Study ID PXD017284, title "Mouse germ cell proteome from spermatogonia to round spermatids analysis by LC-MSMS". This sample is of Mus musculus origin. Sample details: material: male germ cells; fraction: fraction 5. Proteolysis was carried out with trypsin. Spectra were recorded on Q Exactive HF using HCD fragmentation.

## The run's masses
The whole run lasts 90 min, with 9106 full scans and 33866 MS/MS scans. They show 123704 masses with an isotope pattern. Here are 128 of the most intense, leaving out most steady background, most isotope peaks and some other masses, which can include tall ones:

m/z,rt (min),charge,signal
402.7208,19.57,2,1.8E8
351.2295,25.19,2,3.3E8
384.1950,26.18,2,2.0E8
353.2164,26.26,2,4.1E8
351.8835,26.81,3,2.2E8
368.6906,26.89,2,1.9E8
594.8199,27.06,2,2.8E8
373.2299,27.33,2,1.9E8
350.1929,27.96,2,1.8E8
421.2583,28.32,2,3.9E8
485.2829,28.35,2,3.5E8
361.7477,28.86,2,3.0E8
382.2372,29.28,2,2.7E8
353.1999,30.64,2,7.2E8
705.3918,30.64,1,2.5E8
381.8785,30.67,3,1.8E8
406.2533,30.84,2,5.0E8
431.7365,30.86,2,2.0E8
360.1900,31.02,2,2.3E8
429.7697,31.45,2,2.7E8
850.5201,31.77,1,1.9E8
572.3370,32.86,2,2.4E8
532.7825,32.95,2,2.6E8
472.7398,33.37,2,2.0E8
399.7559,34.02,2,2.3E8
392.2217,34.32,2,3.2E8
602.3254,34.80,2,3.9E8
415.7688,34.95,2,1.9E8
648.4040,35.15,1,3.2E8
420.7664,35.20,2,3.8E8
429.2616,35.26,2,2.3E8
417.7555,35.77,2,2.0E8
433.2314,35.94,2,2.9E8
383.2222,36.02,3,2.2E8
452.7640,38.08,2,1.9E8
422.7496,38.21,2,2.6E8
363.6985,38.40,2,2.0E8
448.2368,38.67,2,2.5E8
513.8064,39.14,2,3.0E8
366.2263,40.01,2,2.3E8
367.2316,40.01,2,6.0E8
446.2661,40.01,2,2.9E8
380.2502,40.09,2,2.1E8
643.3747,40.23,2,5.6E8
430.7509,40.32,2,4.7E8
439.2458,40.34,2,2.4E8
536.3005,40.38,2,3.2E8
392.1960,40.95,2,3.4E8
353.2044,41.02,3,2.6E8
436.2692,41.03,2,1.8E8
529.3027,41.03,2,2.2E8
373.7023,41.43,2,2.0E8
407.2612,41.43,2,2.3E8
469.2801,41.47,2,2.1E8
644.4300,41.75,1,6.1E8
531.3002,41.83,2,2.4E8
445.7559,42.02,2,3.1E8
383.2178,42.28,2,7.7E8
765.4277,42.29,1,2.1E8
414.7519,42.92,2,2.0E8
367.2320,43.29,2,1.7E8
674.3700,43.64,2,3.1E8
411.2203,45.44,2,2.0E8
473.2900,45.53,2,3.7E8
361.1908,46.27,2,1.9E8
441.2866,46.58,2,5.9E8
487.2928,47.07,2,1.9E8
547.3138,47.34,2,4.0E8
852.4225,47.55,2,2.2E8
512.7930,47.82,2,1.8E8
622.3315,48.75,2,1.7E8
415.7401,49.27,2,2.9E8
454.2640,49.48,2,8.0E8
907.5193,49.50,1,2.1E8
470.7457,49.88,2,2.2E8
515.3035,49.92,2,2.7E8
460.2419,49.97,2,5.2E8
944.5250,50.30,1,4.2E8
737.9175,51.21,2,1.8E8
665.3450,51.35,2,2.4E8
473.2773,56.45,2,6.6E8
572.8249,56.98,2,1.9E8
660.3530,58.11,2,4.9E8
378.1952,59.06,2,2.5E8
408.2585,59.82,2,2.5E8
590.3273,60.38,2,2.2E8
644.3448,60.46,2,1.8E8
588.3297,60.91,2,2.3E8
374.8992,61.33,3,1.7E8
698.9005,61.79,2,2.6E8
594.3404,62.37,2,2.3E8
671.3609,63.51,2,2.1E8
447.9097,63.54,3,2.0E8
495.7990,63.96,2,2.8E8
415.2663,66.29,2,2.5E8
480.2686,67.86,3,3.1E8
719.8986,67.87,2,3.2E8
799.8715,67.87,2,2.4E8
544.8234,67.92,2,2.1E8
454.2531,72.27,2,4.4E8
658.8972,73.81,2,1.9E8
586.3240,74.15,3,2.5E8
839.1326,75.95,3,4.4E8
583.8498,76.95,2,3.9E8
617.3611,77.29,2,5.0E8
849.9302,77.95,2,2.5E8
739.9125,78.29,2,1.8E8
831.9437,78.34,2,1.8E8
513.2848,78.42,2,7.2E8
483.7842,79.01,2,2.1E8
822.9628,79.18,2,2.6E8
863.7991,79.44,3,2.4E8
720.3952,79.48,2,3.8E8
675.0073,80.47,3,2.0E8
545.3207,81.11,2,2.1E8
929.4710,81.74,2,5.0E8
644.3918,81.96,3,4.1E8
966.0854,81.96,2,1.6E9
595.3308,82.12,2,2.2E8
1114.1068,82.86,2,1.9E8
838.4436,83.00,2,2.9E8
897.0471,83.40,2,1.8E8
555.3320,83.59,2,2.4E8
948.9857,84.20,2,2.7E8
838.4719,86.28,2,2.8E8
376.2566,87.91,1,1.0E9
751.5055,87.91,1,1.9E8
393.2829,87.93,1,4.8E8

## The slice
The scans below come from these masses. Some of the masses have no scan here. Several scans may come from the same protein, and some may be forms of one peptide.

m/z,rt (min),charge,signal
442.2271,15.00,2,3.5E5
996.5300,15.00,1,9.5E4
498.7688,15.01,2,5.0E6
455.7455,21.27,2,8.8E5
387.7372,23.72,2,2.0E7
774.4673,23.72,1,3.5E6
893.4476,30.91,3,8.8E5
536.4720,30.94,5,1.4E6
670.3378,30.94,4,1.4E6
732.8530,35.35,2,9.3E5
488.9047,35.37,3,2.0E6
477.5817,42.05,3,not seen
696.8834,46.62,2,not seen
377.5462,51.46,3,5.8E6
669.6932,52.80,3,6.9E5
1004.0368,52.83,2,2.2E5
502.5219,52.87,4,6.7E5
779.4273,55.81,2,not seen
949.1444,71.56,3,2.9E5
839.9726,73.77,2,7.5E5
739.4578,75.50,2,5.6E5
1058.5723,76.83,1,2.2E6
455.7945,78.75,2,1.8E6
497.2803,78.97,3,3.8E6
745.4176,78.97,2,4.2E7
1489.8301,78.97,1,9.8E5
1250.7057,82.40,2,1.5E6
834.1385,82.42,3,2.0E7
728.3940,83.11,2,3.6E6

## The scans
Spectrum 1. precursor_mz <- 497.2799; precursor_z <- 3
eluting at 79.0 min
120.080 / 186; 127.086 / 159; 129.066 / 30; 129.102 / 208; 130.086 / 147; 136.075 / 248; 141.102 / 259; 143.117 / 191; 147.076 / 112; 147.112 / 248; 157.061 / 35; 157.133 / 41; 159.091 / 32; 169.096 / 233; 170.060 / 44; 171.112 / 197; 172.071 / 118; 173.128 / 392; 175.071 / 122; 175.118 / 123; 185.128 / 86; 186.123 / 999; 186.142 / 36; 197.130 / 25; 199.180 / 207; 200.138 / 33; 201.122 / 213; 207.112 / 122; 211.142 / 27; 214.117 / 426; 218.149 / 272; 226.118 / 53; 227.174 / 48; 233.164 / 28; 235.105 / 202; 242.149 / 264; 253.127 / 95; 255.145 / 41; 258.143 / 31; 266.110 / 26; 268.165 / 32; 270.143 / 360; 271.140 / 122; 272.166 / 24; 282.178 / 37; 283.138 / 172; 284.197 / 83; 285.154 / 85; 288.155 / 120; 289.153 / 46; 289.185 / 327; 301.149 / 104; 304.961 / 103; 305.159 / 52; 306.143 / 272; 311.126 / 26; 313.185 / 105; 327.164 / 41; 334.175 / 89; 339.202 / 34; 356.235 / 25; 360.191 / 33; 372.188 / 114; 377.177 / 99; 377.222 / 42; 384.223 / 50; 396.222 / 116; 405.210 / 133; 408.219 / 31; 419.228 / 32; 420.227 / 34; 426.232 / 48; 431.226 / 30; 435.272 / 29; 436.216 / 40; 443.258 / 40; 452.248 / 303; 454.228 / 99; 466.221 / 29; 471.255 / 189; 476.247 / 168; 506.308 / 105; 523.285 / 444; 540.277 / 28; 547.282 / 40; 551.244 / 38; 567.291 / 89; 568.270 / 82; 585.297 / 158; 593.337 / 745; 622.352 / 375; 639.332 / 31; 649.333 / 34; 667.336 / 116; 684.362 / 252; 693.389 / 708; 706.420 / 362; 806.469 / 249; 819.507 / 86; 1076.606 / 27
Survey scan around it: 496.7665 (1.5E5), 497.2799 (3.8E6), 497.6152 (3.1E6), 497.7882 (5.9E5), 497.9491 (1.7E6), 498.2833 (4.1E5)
ID: NVSLGNVLAVAYAAK (confident)
Fragment annotation: 129.102 (y1-H2O+) | 130.086 (y1-NH3+) | 136.075 (Imm-Y) | 143.117 (int(LG-CO)) | 147.112 (y1+) | 157.133 (int(LA-CO)) | 171.112 (int(LG)) | 172.071 (int(GN)) | 185.128 (int(LA)) | 186.123 (a2+) | 200.138 (y2-H2O+) | 201.122 (y2-NH3+) | 207.112 (int(AY-CO)) | 214.117 (b2+) | 218.149 (y2+) | 235.105 (int(AY)) | 242.149 (int(AVA)) | 258.143 (int(SLG)) | 271.140 (int(GNV)) | 283.138 (b3-H2O+) | 284.197 (int(VLA)) | 285.154 (int(LGN)) | 289.185 (y3+) | 301.149 (b3+) | 306.143 (int(AYA)) | 334.175 (int(VAY)) | 372.188 (int(SLGN)) | 377.177 (int(AYAA)) | 384.223 (int(LGNV)) | 396.222 (b4-H2O+) | 405.210 (int(AVAY)) | 443.258 (a5+) | 452.248 (y4+) | 454.228 (b5-NH3+) | 471.255 (b5+) | 523.285 (y5+) | 567.291 (b6-H2O+) | 568.270 (b6-NH3+) | 585.297 (b6+) | 622.352 (y6+) | 667.336 (b7-NH3+) | 684.362 (b7+) | 693.389 (y7+) | 806.469 (y8+) | 1076.606 (y11+)

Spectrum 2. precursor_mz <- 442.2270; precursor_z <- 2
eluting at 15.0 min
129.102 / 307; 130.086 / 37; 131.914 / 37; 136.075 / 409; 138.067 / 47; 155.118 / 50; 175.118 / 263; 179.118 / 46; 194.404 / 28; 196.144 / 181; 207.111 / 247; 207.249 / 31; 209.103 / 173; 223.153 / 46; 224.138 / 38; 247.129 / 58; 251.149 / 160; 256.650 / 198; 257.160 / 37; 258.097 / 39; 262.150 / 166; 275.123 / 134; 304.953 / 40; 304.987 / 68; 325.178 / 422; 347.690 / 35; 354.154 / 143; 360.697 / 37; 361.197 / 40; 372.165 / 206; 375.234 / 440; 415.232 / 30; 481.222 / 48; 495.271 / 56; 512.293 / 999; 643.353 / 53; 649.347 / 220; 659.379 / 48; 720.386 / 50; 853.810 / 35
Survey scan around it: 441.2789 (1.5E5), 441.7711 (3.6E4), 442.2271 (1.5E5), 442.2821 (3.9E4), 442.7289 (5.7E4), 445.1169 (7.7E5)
ID: YAHHLSR (confident)
Fragment annotation: 136.075 (Imm-Y) | 175.118 (y1+) | 207.111 (a2+) | 209.103 (int(AH)) | 223.153 (int(HL-CO)) | 247.129 (int(HH-CO)) | 251.149 (int(HL)) | 256.650 (y4++) | 262.150 (y2+) | 275.123 (int(HH)) | 325.178 (y5++) | 354.154 (b3-H2O+) | 360.697 (y6++) | 372.165 (b3+) | 375.234 (y3+) | 495.271 (y4-NH3+) | 512.293 (y4+) | 649.347 (y5+) | 720.386 (y6+)

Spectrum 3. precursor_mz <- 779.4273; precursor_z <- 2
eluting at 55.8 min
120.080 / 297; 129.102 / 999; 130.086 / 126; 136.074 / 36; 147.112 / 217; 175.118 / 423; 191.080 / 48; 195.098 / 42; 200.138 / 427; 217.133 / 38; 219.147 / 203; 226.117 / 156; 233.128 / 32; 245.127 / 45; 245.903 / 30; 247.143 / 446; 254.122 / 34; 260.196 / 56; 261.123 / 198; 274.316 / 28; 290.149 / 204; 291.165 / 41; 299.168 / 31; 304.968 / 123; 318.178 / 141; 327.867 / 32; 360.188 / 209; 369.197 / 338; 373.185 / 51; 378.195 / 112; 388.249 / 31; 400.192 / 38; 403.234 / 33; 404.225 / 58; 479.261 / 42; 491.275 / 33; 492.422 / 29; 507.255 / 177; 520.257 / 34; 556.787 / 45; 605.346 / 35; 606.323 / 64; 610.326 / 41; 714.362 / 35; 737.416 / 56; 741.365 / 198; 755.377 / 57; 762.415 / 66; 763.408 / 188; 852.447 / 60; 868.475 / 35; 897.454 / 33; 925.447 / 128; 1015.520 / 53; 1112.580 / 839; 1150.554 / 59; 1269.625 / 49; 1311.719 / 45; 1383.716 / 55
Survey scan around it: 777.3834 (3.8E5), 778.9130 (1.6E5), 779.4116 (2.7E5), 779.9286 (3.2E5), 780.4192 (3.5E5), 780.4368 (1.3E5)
ID: VFAKPFLASLDGHR (confident)
Fragment annotation: 120.080 (Imm-F) | 175.118 (y1+) | 219.147 (a2+) | 247.143 (b2+) | 318.178 (b3+) | 369.197 (y3+) | 378.195 (y7++) | 556.787 (y10++) | 755.377 (y7+) | 868.475 (y8+) | 1015.520 (y9+) | 1112.580 (y10+) | 1311.719 (y12+) | 1383.716 (b13+)
Likely also present: NREPLMPSPQFIK, 2+, precursor 778.91. Ions: 147.112 (y1+) | 260.196 (y2+) | 400.192 (b3+) | 610.326 (b5+) | 741.365 (b6+) | 925.447 (b8+)

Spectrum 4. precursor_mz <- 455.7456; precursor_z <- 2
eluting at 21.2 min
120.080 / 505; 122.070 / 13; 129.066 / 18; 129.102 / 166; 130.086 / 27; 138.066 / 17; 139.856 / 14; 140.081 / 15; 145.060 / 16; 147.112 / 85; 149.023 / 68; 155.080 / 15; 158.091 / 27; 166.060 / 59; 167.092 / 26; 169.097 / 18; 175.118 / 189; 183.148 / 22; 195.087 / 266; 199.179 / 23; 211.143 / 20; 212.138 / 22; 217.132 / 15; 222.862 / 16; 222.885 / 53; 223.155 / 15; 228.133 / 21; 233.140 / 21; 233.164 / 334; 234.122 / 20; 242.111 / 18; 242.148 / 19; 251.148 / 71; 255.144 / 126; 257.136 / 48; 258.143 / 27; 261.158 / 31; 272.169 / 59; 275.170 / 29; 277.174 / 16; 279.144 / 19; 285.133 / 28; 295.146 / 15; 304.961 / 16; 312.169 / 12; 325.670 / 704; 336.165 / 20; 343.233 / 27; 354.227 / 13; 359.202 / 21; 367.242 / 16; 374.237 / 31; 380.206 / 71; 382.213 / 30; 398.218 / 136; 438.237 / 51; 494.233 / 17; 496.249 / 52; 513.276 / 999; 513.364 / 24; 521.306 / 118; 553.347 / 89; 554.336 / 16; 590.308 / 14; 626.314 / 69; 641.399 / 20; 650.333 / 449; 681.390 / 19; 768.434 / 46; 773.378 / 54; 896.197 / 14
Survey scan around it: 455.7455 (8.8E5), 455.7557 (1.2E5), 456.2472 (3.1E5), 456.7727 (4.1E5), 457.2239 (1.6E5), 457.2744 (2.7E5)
ID: FIHGPSPR (confident)
Fragment annotation: 120.080 (Imm-F) | 155.080 (int(GP)) | 158.091 (y1-NH3+) | 167.092 (int(HG-CO)) | 175.118 (y1+) | 195.087 (int(HG)) | 223.155 (int(IH-CO)) | 233.164 (a2+) | 242.111 (int(GPS)) | 251.148 (int(IH)) | 255.144 (y2-NH3+) | 261.158 (b2+) | 272.169 (y2+) | 325.670 (y6++) | 359.202 (y3+) | 380.206 (b3-H2O+) | 382.213 (y7++) | 398.218 (b3+) | 496.249 (y5-NH3+) | 513.276 (y5+) | 650.333 (y6+)

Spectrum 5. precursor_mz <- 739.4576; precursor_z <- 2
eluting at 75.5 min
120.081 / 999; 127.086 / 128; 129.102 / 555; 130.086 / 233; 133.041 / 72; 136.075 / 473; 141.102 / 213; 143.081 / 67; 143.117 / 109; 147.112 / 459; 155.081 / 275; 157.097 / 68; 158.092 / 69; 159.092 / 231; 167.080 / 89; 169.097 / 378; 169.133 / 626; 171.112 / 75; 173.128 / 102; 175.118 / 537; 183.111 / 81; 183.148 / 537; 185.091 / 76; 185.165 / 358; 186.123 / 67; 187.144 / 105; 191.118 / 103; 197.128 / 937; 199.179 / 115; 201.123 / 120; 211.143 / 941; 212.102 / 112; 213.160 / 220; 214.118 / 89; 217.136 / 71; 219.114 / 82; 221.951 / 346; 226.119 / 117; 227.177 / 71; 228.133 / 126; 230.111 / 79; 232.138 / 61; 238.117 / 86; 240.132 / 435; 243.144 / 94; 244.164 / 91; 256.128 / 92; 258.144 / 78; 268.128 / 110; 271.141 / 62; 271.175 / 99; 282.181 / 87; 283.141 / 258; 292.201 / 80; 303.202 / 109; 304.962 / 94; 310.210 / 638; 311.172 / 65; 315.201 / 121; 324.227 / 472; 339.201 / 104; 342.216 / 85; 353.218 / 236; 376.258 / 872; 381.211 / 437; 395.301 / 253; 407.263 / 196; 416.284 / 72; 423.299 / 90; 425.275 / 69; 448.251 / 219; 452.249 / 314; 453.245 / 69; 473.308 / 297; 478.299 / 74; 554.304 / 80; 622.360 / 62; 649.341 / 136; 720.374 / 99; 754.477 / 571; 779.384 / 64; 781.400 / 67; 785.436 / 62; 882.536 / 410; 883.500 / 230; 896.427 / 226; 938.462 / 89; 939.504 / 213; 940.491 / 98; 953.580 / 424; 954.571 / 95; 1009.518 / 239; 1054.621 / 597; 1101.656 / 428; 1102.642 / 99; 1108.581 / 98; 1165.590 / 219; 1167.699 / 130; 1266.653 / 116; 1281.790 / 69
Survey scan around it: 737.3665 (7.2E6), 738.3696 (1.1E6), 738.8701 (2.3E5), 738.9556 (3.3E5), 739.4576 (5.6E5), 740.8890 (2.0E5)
ID: VPLLTAGAPALGIGVK with an M+1 precursor (confident)
Fragment annotation: 129.102 (y1-H2O+) | 130.086 (y1-NH3+) | 147.112 (y1+) | 169.133 (a2+) | 197.128 (b2+) | 212.102 (int(TAG-H2O)) | 226.119 (int(GAP)) | 228.133 (int(GIG)) | 230.111 (int(TAG)) | 240.132 (int(APA)) | 282.181 (int(PAL)) | 292.201 (b3-H2O+) | 303.202 (y3+) | 310.210 (b3+) | 324.227 (int(PLL)) | 339.201 (int(PALG)) | 353.218 (int(APAL)) | 395.301 (a4+) | 416.284 (y4+) | 423.299 (b4+) | 425.275 (int(PLLT)) | 473.308 (y5+) | 754.477 (y8+) | 882.536 (y10+) | 953.580 (y11+) | 1054.621 (y12+) | 1167.699 (y13+)

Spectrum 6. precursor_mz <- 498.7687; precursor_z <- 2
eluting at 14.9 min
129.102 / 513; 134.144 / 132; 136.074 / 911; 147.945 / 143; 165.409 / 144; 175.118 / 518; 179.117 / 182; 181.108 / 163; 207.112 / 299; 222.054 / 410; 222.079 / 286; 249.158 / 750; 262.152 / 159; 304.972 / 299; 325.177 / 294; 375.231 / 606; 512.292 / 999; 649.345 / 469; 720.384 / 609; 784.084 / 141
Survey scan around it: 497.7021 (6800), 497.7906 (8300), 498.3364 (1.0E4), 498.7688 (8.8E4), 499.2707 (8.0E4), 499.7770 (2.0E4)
Against scan 2, this peptide measures about 113.08 Da heavier. The two peak together, so the shorter may have broken off the longer in the ion source. Recurring here: that scan's y1+, y2+, y3+, y4+, y5+, y5++ and y6+.
ID: LYAHHLSR (confident)
Fragment annotation: 136.074 (Imm-Y) | 175.118 (y1+) | 249.158 (a2+) | 262.152 (y2+) | 325.177 (y5++) | 375.231 (y3+) | 512.292 (y4+) | 649.345 (y5+) | 720.384 (y6+)

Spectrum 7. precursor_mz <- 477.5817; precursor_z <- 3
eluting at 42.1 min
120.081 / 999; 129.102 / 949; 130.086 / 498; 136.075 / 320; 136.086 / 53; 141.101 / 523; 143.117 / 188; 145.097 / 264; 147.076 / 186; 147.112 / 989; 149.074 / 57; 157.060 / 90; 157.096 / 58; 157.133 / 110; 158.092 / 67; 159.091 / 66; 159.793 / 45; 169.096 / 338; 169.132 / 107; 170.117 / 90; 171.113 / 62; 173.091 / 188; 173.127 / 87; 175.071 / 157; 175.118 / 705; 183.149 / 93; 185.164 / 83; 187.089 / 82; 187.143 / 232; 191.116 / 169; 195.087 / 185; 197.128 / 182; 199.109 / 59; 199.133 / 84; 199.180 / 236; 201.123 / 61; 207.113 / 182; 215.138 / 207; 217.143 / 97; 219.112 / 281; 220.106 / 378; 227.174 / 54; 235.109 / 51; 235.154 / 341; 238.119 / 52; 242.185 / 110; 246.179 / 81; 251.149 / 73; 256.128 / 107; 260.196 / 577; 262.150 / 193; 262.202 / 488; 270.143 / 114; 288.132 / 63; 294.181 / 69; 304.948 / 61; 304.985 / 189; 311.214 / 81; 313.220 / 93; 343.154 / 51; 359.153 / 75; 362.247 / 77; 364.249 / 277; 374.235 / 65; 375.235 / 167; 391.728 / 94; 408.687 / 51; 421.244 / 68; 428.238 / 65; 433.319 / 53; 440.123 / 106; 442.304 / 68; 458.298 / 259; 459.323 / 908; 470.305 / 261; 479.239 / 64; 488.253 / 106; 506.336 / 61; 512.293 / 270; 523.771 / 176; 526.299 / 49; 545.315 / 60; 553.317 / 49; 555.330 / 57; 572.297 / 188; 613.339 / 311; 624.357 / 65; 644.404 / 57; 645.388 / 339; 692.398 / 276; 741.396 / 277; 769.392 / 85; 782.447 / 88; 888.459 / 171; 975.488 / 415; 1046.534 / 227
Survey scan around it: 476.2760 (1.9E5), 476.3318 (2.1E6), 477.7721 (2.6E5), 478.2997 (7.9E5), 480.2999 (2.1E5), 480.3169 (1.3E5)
ID: SSLPASFQTHISR (confident)
Fragment annotation: 120.081 (Imm-F) | 147.076 (a2+) | 157.060 (b2-H2O+) | 158.092 (y1-NH3+) | 175.071 (b2+) | 175.118 (y1+) | 238.119 (int(PAS-H2O)) | 256.128 (int(PAS)) | 262.150 (y2+) | 270.143 (b3-H2O+) | 375.235 (y3+) | 488.253 (y8++) | 512.293 (y4+) | 523.771 (y9++) | 572.297 (y10++) | 613.339 (y5+) | 741.396 (y6+) | 888.459 (y7+) | 975.488 (y8+) | 1046.534 (y9+)

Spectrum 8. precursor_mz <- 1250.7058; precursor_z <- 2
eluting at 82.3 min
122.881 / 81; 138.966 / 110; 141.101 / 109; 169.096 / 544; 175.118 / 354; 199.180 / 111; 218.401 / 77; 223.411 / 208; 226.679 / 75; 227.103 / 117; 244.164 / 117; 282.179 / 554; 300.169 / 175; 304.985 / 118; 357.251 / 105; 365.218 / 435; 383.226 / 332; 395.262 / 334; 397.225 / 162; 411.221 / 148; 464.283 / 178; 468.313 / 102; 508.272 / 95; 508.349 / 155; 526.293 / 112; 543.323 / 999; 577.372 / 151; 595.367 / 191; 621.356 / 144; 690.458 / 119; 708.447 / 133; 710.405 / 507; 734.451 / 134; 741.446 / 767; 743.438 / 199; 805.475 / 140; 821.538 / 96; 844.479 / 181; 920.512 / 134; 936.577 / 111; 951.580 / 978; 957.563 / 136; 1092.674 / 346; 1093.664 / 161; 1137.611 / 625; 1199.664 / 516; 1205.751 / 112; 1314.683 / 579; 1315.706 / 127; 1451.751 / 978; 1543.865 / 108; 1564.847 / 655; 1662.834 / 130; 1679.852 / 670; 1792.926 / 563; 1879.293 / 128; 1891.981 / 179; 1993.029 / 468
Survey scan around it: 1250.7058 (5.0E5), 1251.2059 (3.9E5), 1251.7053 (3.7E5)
ID: LLPALTVLDIHDNQLTSLPSAIR (confident)
Fragment annotation: 141.101 (int(PA-CO)) | 169.096 (int(PA)) | 175.118 (y1+) | 199.180 (a2+) | 282.179 (int(LPA)) | 383.226 (int(PALT)) | 395.262 (b4+) | 508.349 (b5+) | 526.293 (y5-NH3+) | 543.323 (y5+) | 690.458 (b7-H2O+) | 708.447 (b7+) | 743.438 (y7+) | 821.538 (b8+) | 844.479 (y8+) | 936.577 (b9+) | 957.563 (y9+) | 1137.611 (y21++) | 1199.664 (y11+) | 1314.683 (y12+) | 1451.751 (y13+) | 1543.865 (b14+) | 1564.847 (y14+) | 1662.834 (y15-NH3+) | 1679.852 (y15+) | 1792.926 (y16+) | 1891.981 (y17+) | 1993.029 (y18+)

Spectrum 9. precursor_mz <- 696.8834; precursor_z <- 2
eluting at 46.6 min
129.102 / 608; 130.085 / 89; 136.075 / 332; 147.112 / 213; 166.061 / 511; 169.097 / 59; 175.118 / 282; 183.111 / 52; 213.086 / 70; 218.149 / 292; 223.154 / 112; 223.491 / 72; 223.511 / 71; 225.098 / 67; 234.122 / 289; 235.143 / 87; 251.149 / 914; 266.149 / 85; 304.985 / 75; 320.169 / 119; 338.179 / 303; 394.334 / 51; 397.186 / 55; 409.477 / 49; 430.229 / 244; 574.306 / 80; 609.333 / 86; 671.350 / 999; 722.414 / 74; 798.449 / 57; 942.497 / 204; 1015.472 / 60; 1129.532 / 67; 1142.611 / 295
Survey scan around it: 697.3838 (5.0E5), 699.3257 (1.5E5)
ID: IHSITGLPPAMQK (confident)
Fragment annotation: 129.102 (y1-H2O+) | 130.085 (y1-NH3+) | 147.112 (y1+) | 169.097 (int(PA)) | 223.154 (a2+) | 225.098 (int(HS)) | 251.149 (b2+) | 266.149 (int(PPA)) | 320.169 (b3-H2O+) | 338.179 (b3+) | 397.186 (int(PPAM)) | 574.306 (y5+) | 609.333 (b6+) | 671.350 (y6+) | 722.414 (b7+) | 942.497 (y9+) | 1142.611 (y11+)

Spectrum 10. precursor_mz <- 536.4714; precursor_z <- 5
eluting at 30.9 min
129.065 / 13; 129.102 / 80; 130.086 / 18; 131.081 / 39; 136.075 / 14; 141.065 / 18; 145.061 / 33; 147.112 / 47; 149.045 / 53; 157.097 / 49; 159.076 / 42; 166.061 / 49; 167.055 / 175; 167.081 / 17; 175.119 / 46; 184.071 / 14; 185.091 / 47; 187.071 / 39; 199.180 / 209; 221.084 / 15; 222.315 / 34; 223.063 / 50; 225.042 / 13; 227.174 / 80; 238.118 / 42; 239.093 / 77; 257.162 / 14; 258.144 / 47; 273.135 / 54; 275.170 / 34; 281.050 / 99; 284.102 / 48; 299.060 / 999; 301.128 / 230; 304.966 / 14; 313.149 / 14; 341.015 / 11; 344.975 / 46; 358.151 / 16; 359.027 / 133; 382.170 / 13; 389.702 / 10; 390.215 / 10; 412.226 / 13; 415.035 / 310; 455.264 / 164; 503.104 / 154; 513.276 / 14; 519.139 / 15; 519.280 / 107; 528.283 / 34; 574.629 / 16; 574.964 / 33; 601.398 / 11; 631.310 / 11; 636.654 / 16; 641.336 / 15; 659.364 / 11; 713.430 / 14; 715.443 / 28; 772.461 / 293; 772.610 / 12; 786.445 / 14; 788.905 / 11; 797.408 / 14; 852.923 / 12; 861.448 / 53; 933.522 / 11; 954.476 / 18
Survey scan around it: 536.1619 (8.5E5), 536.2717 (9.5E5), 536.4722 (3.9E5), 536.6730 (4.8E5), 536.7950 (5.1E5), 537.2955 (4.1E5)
ID: LLPSAGSGSGEGAGLRPYQTHQTHQK with an M+1 precursor (fairly confident)
Fragment annotation: 129.102 (y1-H2O+) | 130.086 (y1-NH3+) | 136.075 (Imm-Y) | 147.112 (y1+) | 199.180 (a2+) | 227.174 (b2+) | 257.162 (y2-H2O+) | 258.144 (y2-NH3+) | 275.170 (y2+) | 389.702 (y6++) | 412.226 (y3+) | 513.276 (y4+) | 574.629 (y15+++) | 574.964 (y15+++ iso1) | 636.654 (y17+++) | 641.336 (y5+) | 788.905 (y13-NH3++) | 797.408 (y13++) | 852.923 (y15-NH3++) | 861.448 (y15++) | 954.476 (y17++)

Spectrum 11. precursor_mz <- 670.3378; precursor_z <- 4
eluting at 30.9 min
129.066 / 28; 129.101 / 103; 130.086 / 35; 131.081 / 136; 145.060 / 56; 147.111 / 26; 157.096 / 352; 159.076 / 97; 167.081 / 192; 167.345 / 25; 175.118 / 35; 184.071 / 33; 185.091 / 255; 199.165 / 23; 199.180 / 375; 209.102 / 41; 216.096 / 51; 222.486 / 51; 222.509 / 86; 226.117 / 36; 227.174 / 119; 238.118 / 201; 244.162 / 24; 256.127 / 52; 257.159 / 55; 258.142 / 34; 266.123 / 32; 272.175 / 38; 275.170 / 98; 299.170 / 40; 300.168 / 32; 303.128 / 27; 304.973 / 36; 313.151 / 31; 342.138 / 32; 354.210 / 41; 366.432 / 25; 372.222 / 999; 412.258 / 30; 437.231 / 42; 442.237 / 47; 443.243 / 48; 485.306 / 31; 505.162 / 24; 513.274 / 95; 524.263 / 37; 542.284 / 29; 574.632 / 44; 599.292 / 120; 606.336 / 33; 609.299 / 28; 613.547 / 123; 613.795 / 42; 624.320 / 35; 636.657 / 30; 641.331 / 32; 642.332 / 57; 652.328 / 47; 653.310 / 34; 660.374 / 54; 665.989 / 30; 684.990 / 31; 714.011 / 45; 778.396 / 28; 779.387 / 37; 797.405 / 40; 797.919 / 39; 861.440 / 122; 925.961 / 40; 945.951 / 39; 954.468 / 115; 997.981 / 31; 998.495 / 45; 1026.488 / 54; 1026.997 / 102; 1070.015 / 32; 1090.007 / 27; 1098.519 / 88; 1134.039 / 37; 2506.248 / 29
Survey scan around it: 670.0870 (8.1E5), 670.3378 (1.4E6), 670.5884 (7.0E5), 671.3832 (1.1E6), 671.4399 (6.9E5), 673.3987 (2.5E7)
ID: LLPSAGSGSGEGAGLRPYQTHQTHQK with an M+1 precursor (confident)
Fragment annotation: 129.101 (y1-H2O+) | 130.086 (y1-NH3+) | 147.111 (y1+) | 199.180 (a2+) | 216.096 (int(SAG)) | 227.174 (b2+) | 238.118 (int(PSA-H2O)) | 256.127 (int(PSA)) | 257.159 (y2-H2O+) | 258.142 (y2-NH3+) | 275.170 (y2+) | 299.170 (int(GAGL)) | 303.128 (int(SAGS)) | 313.151 (int(PSAG)) | 513.274 (y4+) | 574.632 (y15+++) | 613.547 (y24++++) | 613.795 (y24++++ iso1) | 636.657 (y17+++) | 641.331 (y5+) | 642.332 (y5+ iso1) | 778.396 (y6+) | 797.405 (y13++) | 861.440 (y15++) | 925.961 (y16++) | 945.951 (y17-NH3++) | 954.468 (y17++) | 997.981 (y18++) | 1026.488 (y19++) | 1026.997 (y19++ iso1) | 1070.015 (y20++) | 1090.007 (y21-NH3++) | 1098.519 (y21++) | 1134.039 (y22++)

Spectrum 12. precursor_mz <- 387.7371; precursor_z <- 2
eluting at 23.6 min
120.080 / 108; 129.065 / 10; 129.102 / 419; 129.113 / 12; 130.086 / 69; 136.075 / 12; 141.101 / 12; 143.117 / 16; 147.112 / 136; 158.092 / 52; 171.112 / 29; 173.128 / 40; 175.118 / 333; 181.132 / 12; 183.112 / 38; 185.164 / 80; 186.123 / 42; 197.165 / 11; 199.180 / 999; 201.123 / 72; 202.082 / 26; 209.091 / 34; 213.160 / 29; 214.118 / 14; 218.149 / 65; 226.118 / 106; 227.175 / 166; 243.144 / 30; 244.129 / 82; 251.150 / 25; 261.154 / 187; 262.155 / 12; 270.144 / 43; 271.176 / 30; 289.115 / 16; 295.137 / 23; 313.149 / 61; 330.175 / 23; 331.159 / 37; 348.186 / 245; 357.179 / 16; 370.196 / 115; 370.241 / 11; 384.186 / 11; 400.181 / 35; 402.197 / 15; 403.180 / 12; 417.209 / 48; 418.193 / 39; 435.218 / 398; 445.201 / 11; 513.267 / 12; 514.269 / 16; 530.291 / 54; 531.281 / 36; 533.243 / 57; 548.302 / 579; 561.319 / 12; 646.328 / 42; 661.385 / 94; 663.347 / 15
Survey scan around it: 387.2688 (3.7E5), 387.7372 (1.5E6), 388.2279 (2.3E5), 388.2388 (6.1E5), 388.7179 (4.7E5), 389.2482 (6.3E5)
ID: LIISSNK (fairly confident)
Fragment annotation: 129.102 (y1-H2O+) | 130.086 (y1-NH3+) | 147.112 (y1+) | 173.128 (int(IS-CO)) | 183.112 (int(IS-H2O)) | 199.180 (a2+) | 201.123 (int(IS)) | 202.082 (int(SN)) | 227.175 (b2+) | 243.144 (y2-H2O+) | 244.129 (y2-NH3+) | 261.154 (y2+) | 289.115 (int(SSN)) | 330.175 (y3-H2O+) | 331.159 (y3-NH3+) | 348.186 (y3+) | 402.197 (int(ISSN)) | 417.209 (y4-H2O+) | 418.193 (y4-NH3+) | 435.218 (y4+) | 530.291 (y5-H2O+) | 548.302 (y5+) | 661.385 (y6+)

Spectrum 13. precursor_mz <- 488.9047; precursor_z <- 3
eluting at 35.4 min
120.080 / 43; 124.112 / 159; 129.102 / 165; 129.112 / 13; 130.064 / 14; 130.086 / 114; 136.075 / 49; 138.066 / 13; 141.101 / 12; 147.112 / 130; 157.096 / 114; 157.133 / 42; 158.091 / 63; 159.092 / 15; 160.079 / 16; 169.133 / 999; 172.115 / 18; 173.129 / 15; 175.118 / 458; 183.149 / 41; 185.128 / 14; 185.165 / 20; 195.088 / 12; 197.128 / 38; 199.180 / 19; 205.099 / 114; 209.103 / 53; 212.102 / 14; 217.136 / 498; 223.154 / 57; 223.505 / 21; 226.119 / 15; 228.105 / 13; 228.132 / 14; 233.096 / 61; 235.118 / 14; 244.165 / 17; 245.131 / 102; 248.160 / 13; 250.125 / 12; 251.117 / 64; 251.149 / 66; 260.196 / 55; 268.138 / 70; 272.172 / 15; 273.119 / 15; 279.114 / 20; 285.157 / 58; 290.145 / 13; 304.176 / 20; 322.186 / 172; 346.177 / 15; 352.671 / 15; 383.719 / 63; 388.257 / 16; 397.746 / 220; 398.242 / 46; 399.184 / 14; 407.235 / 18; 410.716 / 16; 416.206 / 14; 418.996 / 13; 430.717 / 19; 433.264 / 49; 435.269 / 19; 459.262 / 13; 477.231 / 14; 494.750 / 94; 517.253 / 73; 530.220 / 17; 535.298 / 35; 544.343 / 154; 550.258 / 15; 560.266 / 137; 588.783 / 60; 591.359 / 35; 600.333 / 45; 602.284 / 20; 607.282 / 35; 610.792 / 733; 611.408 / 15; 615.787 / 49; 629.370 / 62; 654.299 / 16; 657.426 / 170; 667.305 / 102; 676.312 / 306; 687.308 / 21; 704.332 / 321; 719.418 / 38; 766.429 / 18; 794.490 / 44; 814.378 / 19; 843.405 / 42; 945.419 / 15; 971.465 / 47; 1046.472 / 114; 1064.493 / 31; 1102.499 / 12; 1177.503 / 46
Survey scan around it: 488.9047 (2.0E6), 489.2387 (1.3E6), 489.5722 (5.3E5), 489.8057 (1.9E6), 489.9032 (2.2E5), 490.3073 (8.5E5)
ID: LMTMQRPGPYDR (confident)
Fragment annotation: 129.112 (Imm-R) | 136.075 (Imm-Y) | 158.091 (y1-NH3+) | 175.118 (y1+) | 205.099 (int(MT-CO)) | 217.136 (a2+) | 233.096 (int(MT)) | 245.131 (b2+) | 273.119 (y2-NH3+) | 290.145 (y2+) | 346.177 (b3+) | 352.671 (y6++) | 416.206 (int(MQR)) | 430.717 (y7++) | 494.750 (y8++) | 517.253 (int(TMQR)) | 530.220 (int(PGPYD)) | 550.258 (y4+) | 560.266 (y9++) | 602.284 (y10-NH3++) | 607.282 (y5+) | 610.792 (y10++) | 667.305 (y11-H2O++) | 676.312 (y11++) | 687.308 (y6-NH3+) | 704.332 (y6+) | 843.405 (y7-NH3+) | 971.465 (y8-NH3+) | 1102.499 (y9-NH3+)

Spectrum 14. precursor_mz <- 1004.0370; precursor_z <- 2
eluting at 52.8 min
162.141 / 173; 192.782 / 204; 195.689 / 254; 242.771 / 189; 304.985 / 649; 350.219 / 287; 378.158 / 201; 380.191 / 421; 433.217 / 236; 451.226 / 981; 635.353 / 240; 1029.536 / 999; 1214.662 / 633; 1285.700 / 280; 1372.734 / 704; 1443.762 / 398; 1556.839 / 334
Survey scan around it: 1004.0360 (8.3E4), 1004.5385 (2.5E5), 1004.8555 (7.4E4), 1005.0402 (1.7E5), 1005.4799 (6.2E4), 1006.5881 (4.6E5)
ID: EIHALASAGKPLASWTAQR (fairly confident)
Fragment annotation: 380.191 (b3+) | 433.217 (b4-H2O+) | 451.226 (b4+) | 635.353 (b6+) | 1029.536 (y9+) | 1214.662 (y11+) | 1285.700 (y12+) | 1372.734 (y13+) | 1443.762 (y14+) | 1556.839 (y15+)

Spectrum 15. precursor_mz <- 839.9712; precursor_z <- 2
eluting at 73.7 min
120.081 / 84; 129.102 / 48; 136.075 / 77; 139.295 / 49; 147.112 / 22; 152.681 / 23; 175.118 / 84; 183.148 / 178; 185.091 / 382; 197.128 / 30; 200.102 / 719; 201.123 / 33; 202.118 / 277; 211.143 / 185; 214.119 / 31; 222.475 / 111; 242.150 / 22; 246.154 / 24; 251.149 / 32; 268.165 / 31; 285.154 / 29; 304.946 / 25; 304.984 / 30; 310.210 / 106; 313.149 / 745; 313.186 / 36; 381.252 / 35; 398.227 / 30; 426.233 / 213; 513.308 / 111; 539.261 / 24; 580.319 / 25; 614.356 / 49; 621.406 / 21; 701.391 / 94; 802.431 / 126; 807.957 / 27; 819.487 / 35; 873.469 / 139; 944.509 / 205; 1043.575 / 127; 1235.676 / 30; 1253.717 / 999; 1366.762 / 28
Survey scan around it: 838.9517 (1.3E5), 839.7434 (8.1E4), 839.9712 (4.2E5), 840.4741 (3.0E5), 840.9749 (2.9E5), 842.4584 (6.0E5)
ID: (ac)-AAQIPIVAATSTPAVAR (confident)
Fragment annotation: 175.118 (y1+) | 183.148 (int(IP-CO)) | 185.091 (b2+) | 200.102 (int(AQ)) | 211.143 (int(IP)) | 242.150 (int(QI)) | 246.154 (y2+) | 268.165 (int(PAV)) | 285.154 (a3+) | 310.210 (int(PIV)) | 313.149 (b3+) | 313.186 (int(AQI)) | 426.233 (b4+) | 513.308 (y5+) | 614.356 (y6+) | 701.391 (y7+) | 802.431 (y8+) | 873.469 (y9+) | 944.509 (y10+) | 1043.575 (y11+) | 1253.717 (y13+)

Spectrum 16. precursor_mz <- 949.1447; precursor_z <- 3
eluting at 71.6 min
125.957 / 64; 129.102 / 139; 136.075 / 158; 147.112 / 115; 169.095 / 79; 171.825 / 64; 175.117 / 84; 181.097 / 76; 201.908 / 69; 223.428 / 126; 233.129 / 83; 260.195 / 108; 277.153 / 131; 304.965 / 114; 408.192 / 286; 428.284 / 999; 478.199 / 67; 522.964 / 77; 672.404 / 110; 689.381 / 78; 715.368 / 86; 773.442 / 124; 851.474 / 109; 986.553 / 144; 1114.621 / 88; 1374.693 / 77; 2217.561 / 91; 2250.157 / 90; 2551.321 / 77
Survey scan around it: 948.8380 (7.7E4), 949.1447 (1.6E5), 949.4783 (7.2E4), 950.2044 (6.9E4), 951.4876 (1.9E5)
ID: TAMSSPGNSAPSASTTAVIQNVTGQNIIK (fairly confident)
Fragment annotation: 129.102 (y1-H2O+) | 147.112 (y1+) | 260.195 (y2+) | 478.199 (b5+) | 672.404 (y6+) | 773.442 (y7+) | 986.553 (y9+) | 1114.621 (y10+)

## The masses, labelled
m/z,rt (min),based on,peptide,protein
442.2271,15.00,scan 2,YAHHLSR,Dpp3
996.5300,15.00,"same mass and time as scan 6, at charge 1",LYAHHLSR,Dpp3
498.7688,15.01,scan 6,LYAHHLSR,Dpp3
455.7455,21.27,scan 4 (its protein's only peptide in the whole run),FIHGPSPR,Zc3h13 (rests on one peptide)
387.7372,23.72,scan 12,LIISSNK,Lrrc40 (or a close relative)
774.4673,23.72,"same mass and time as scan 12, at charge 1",LIISSNK,Lrrc40 (or a close relative)
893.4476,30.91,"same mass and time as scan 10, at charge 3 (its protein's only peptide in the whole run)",LLPSAGSGSGEGAGLRPYQTHQTHQK with an M+1 precursor,Mbd1 (rests on one peptide)
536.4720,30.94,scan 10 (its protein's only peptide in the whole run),LLPSAGSGSGEGAGLRPYQTHQTHQK with an M+1 precursor,Mbd1 (rests on one peptide)
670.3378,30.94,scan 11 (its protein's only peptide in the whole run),LLPSAGSGSGEGAGLRPYQTHQTHQK with an M+1 precursor,Mbd1 (rests on one peptide)
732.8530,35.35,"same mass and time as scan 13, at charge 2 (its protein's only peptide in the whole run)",LMTMQRPGPYDR,Hnrnph2 (rests on one peptide)
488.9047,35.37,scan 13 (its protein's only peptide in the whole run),LMTMQRPGPYDR,Hnrnph2 (rests on one peptide)
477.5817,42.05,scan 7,SSLPASFQTHISR,Tdrd7
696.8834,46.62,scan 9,IHSITGLPPAMQK,Ubfd1
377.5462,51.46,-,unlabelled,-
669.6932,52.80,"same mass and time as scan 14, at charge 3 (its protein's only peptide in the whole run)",EIHALASAGKPLASWTAQR,Acox3 (rests on one peptide)
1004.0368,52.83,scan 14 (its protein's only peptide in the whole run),EIHALASAGKPLASWTAQR,Acox3 (rests on one peptide)
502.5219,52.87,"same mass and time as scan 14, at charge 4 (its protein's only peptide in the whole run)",EIHALASAGKPLASWTAQR,Acox3 (rests on one peptide)
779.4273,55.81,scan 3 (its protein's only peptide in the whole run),VFAKPFLASLDGHR,Dcaf13 (rests on one peptide)
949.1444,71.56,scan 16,TAMSSPGNSAPSASTTAVIQNVTGQNIIK,Nfrkb
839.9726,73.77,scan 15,(ac)-AAQIPIVAATSTPAVAR,Ino80c
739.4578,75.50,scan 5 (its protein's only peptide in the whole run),VPLLTAGAPALGIGVK with an M+1 precursor,Npr1 (rests on one peptide)
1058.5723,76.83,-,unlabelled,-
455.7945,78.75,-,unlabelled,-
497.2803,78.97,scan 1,NVSLGNVLAVAYAAK,Dpp3
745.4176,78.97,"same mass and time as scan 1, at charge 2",NVSLGNVLAVAYAAK,Dpp3
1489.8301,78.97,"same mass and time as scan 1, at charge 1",NVSLGNVLAVAYAAK,Dpp3
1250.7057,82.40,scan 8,LLPALTVLDIHDNQLTSLPSAIR,Lrrc40
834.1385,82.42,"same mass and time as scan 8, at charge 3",LLPALTVLDIHDNQLTSLPSAIR,Lrrc40
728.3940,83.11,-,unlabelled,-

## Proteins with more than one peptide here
- Scans 1, 2 and 6: 3 peptides of Dipeptidyl peptidase 3 (Dpp3, Q99KK7). These scans cover residues 32-39 and 406-420 of its 738 residues.
- Scans 8 and 12: 2 peptides of Leucine-rich repeat-containing protein 40 (Lrrc40, Q9CRC8). These scans cover residues 87-93 and 103-125 of its 602 residues. 1 of the peptides could also come from a close relative.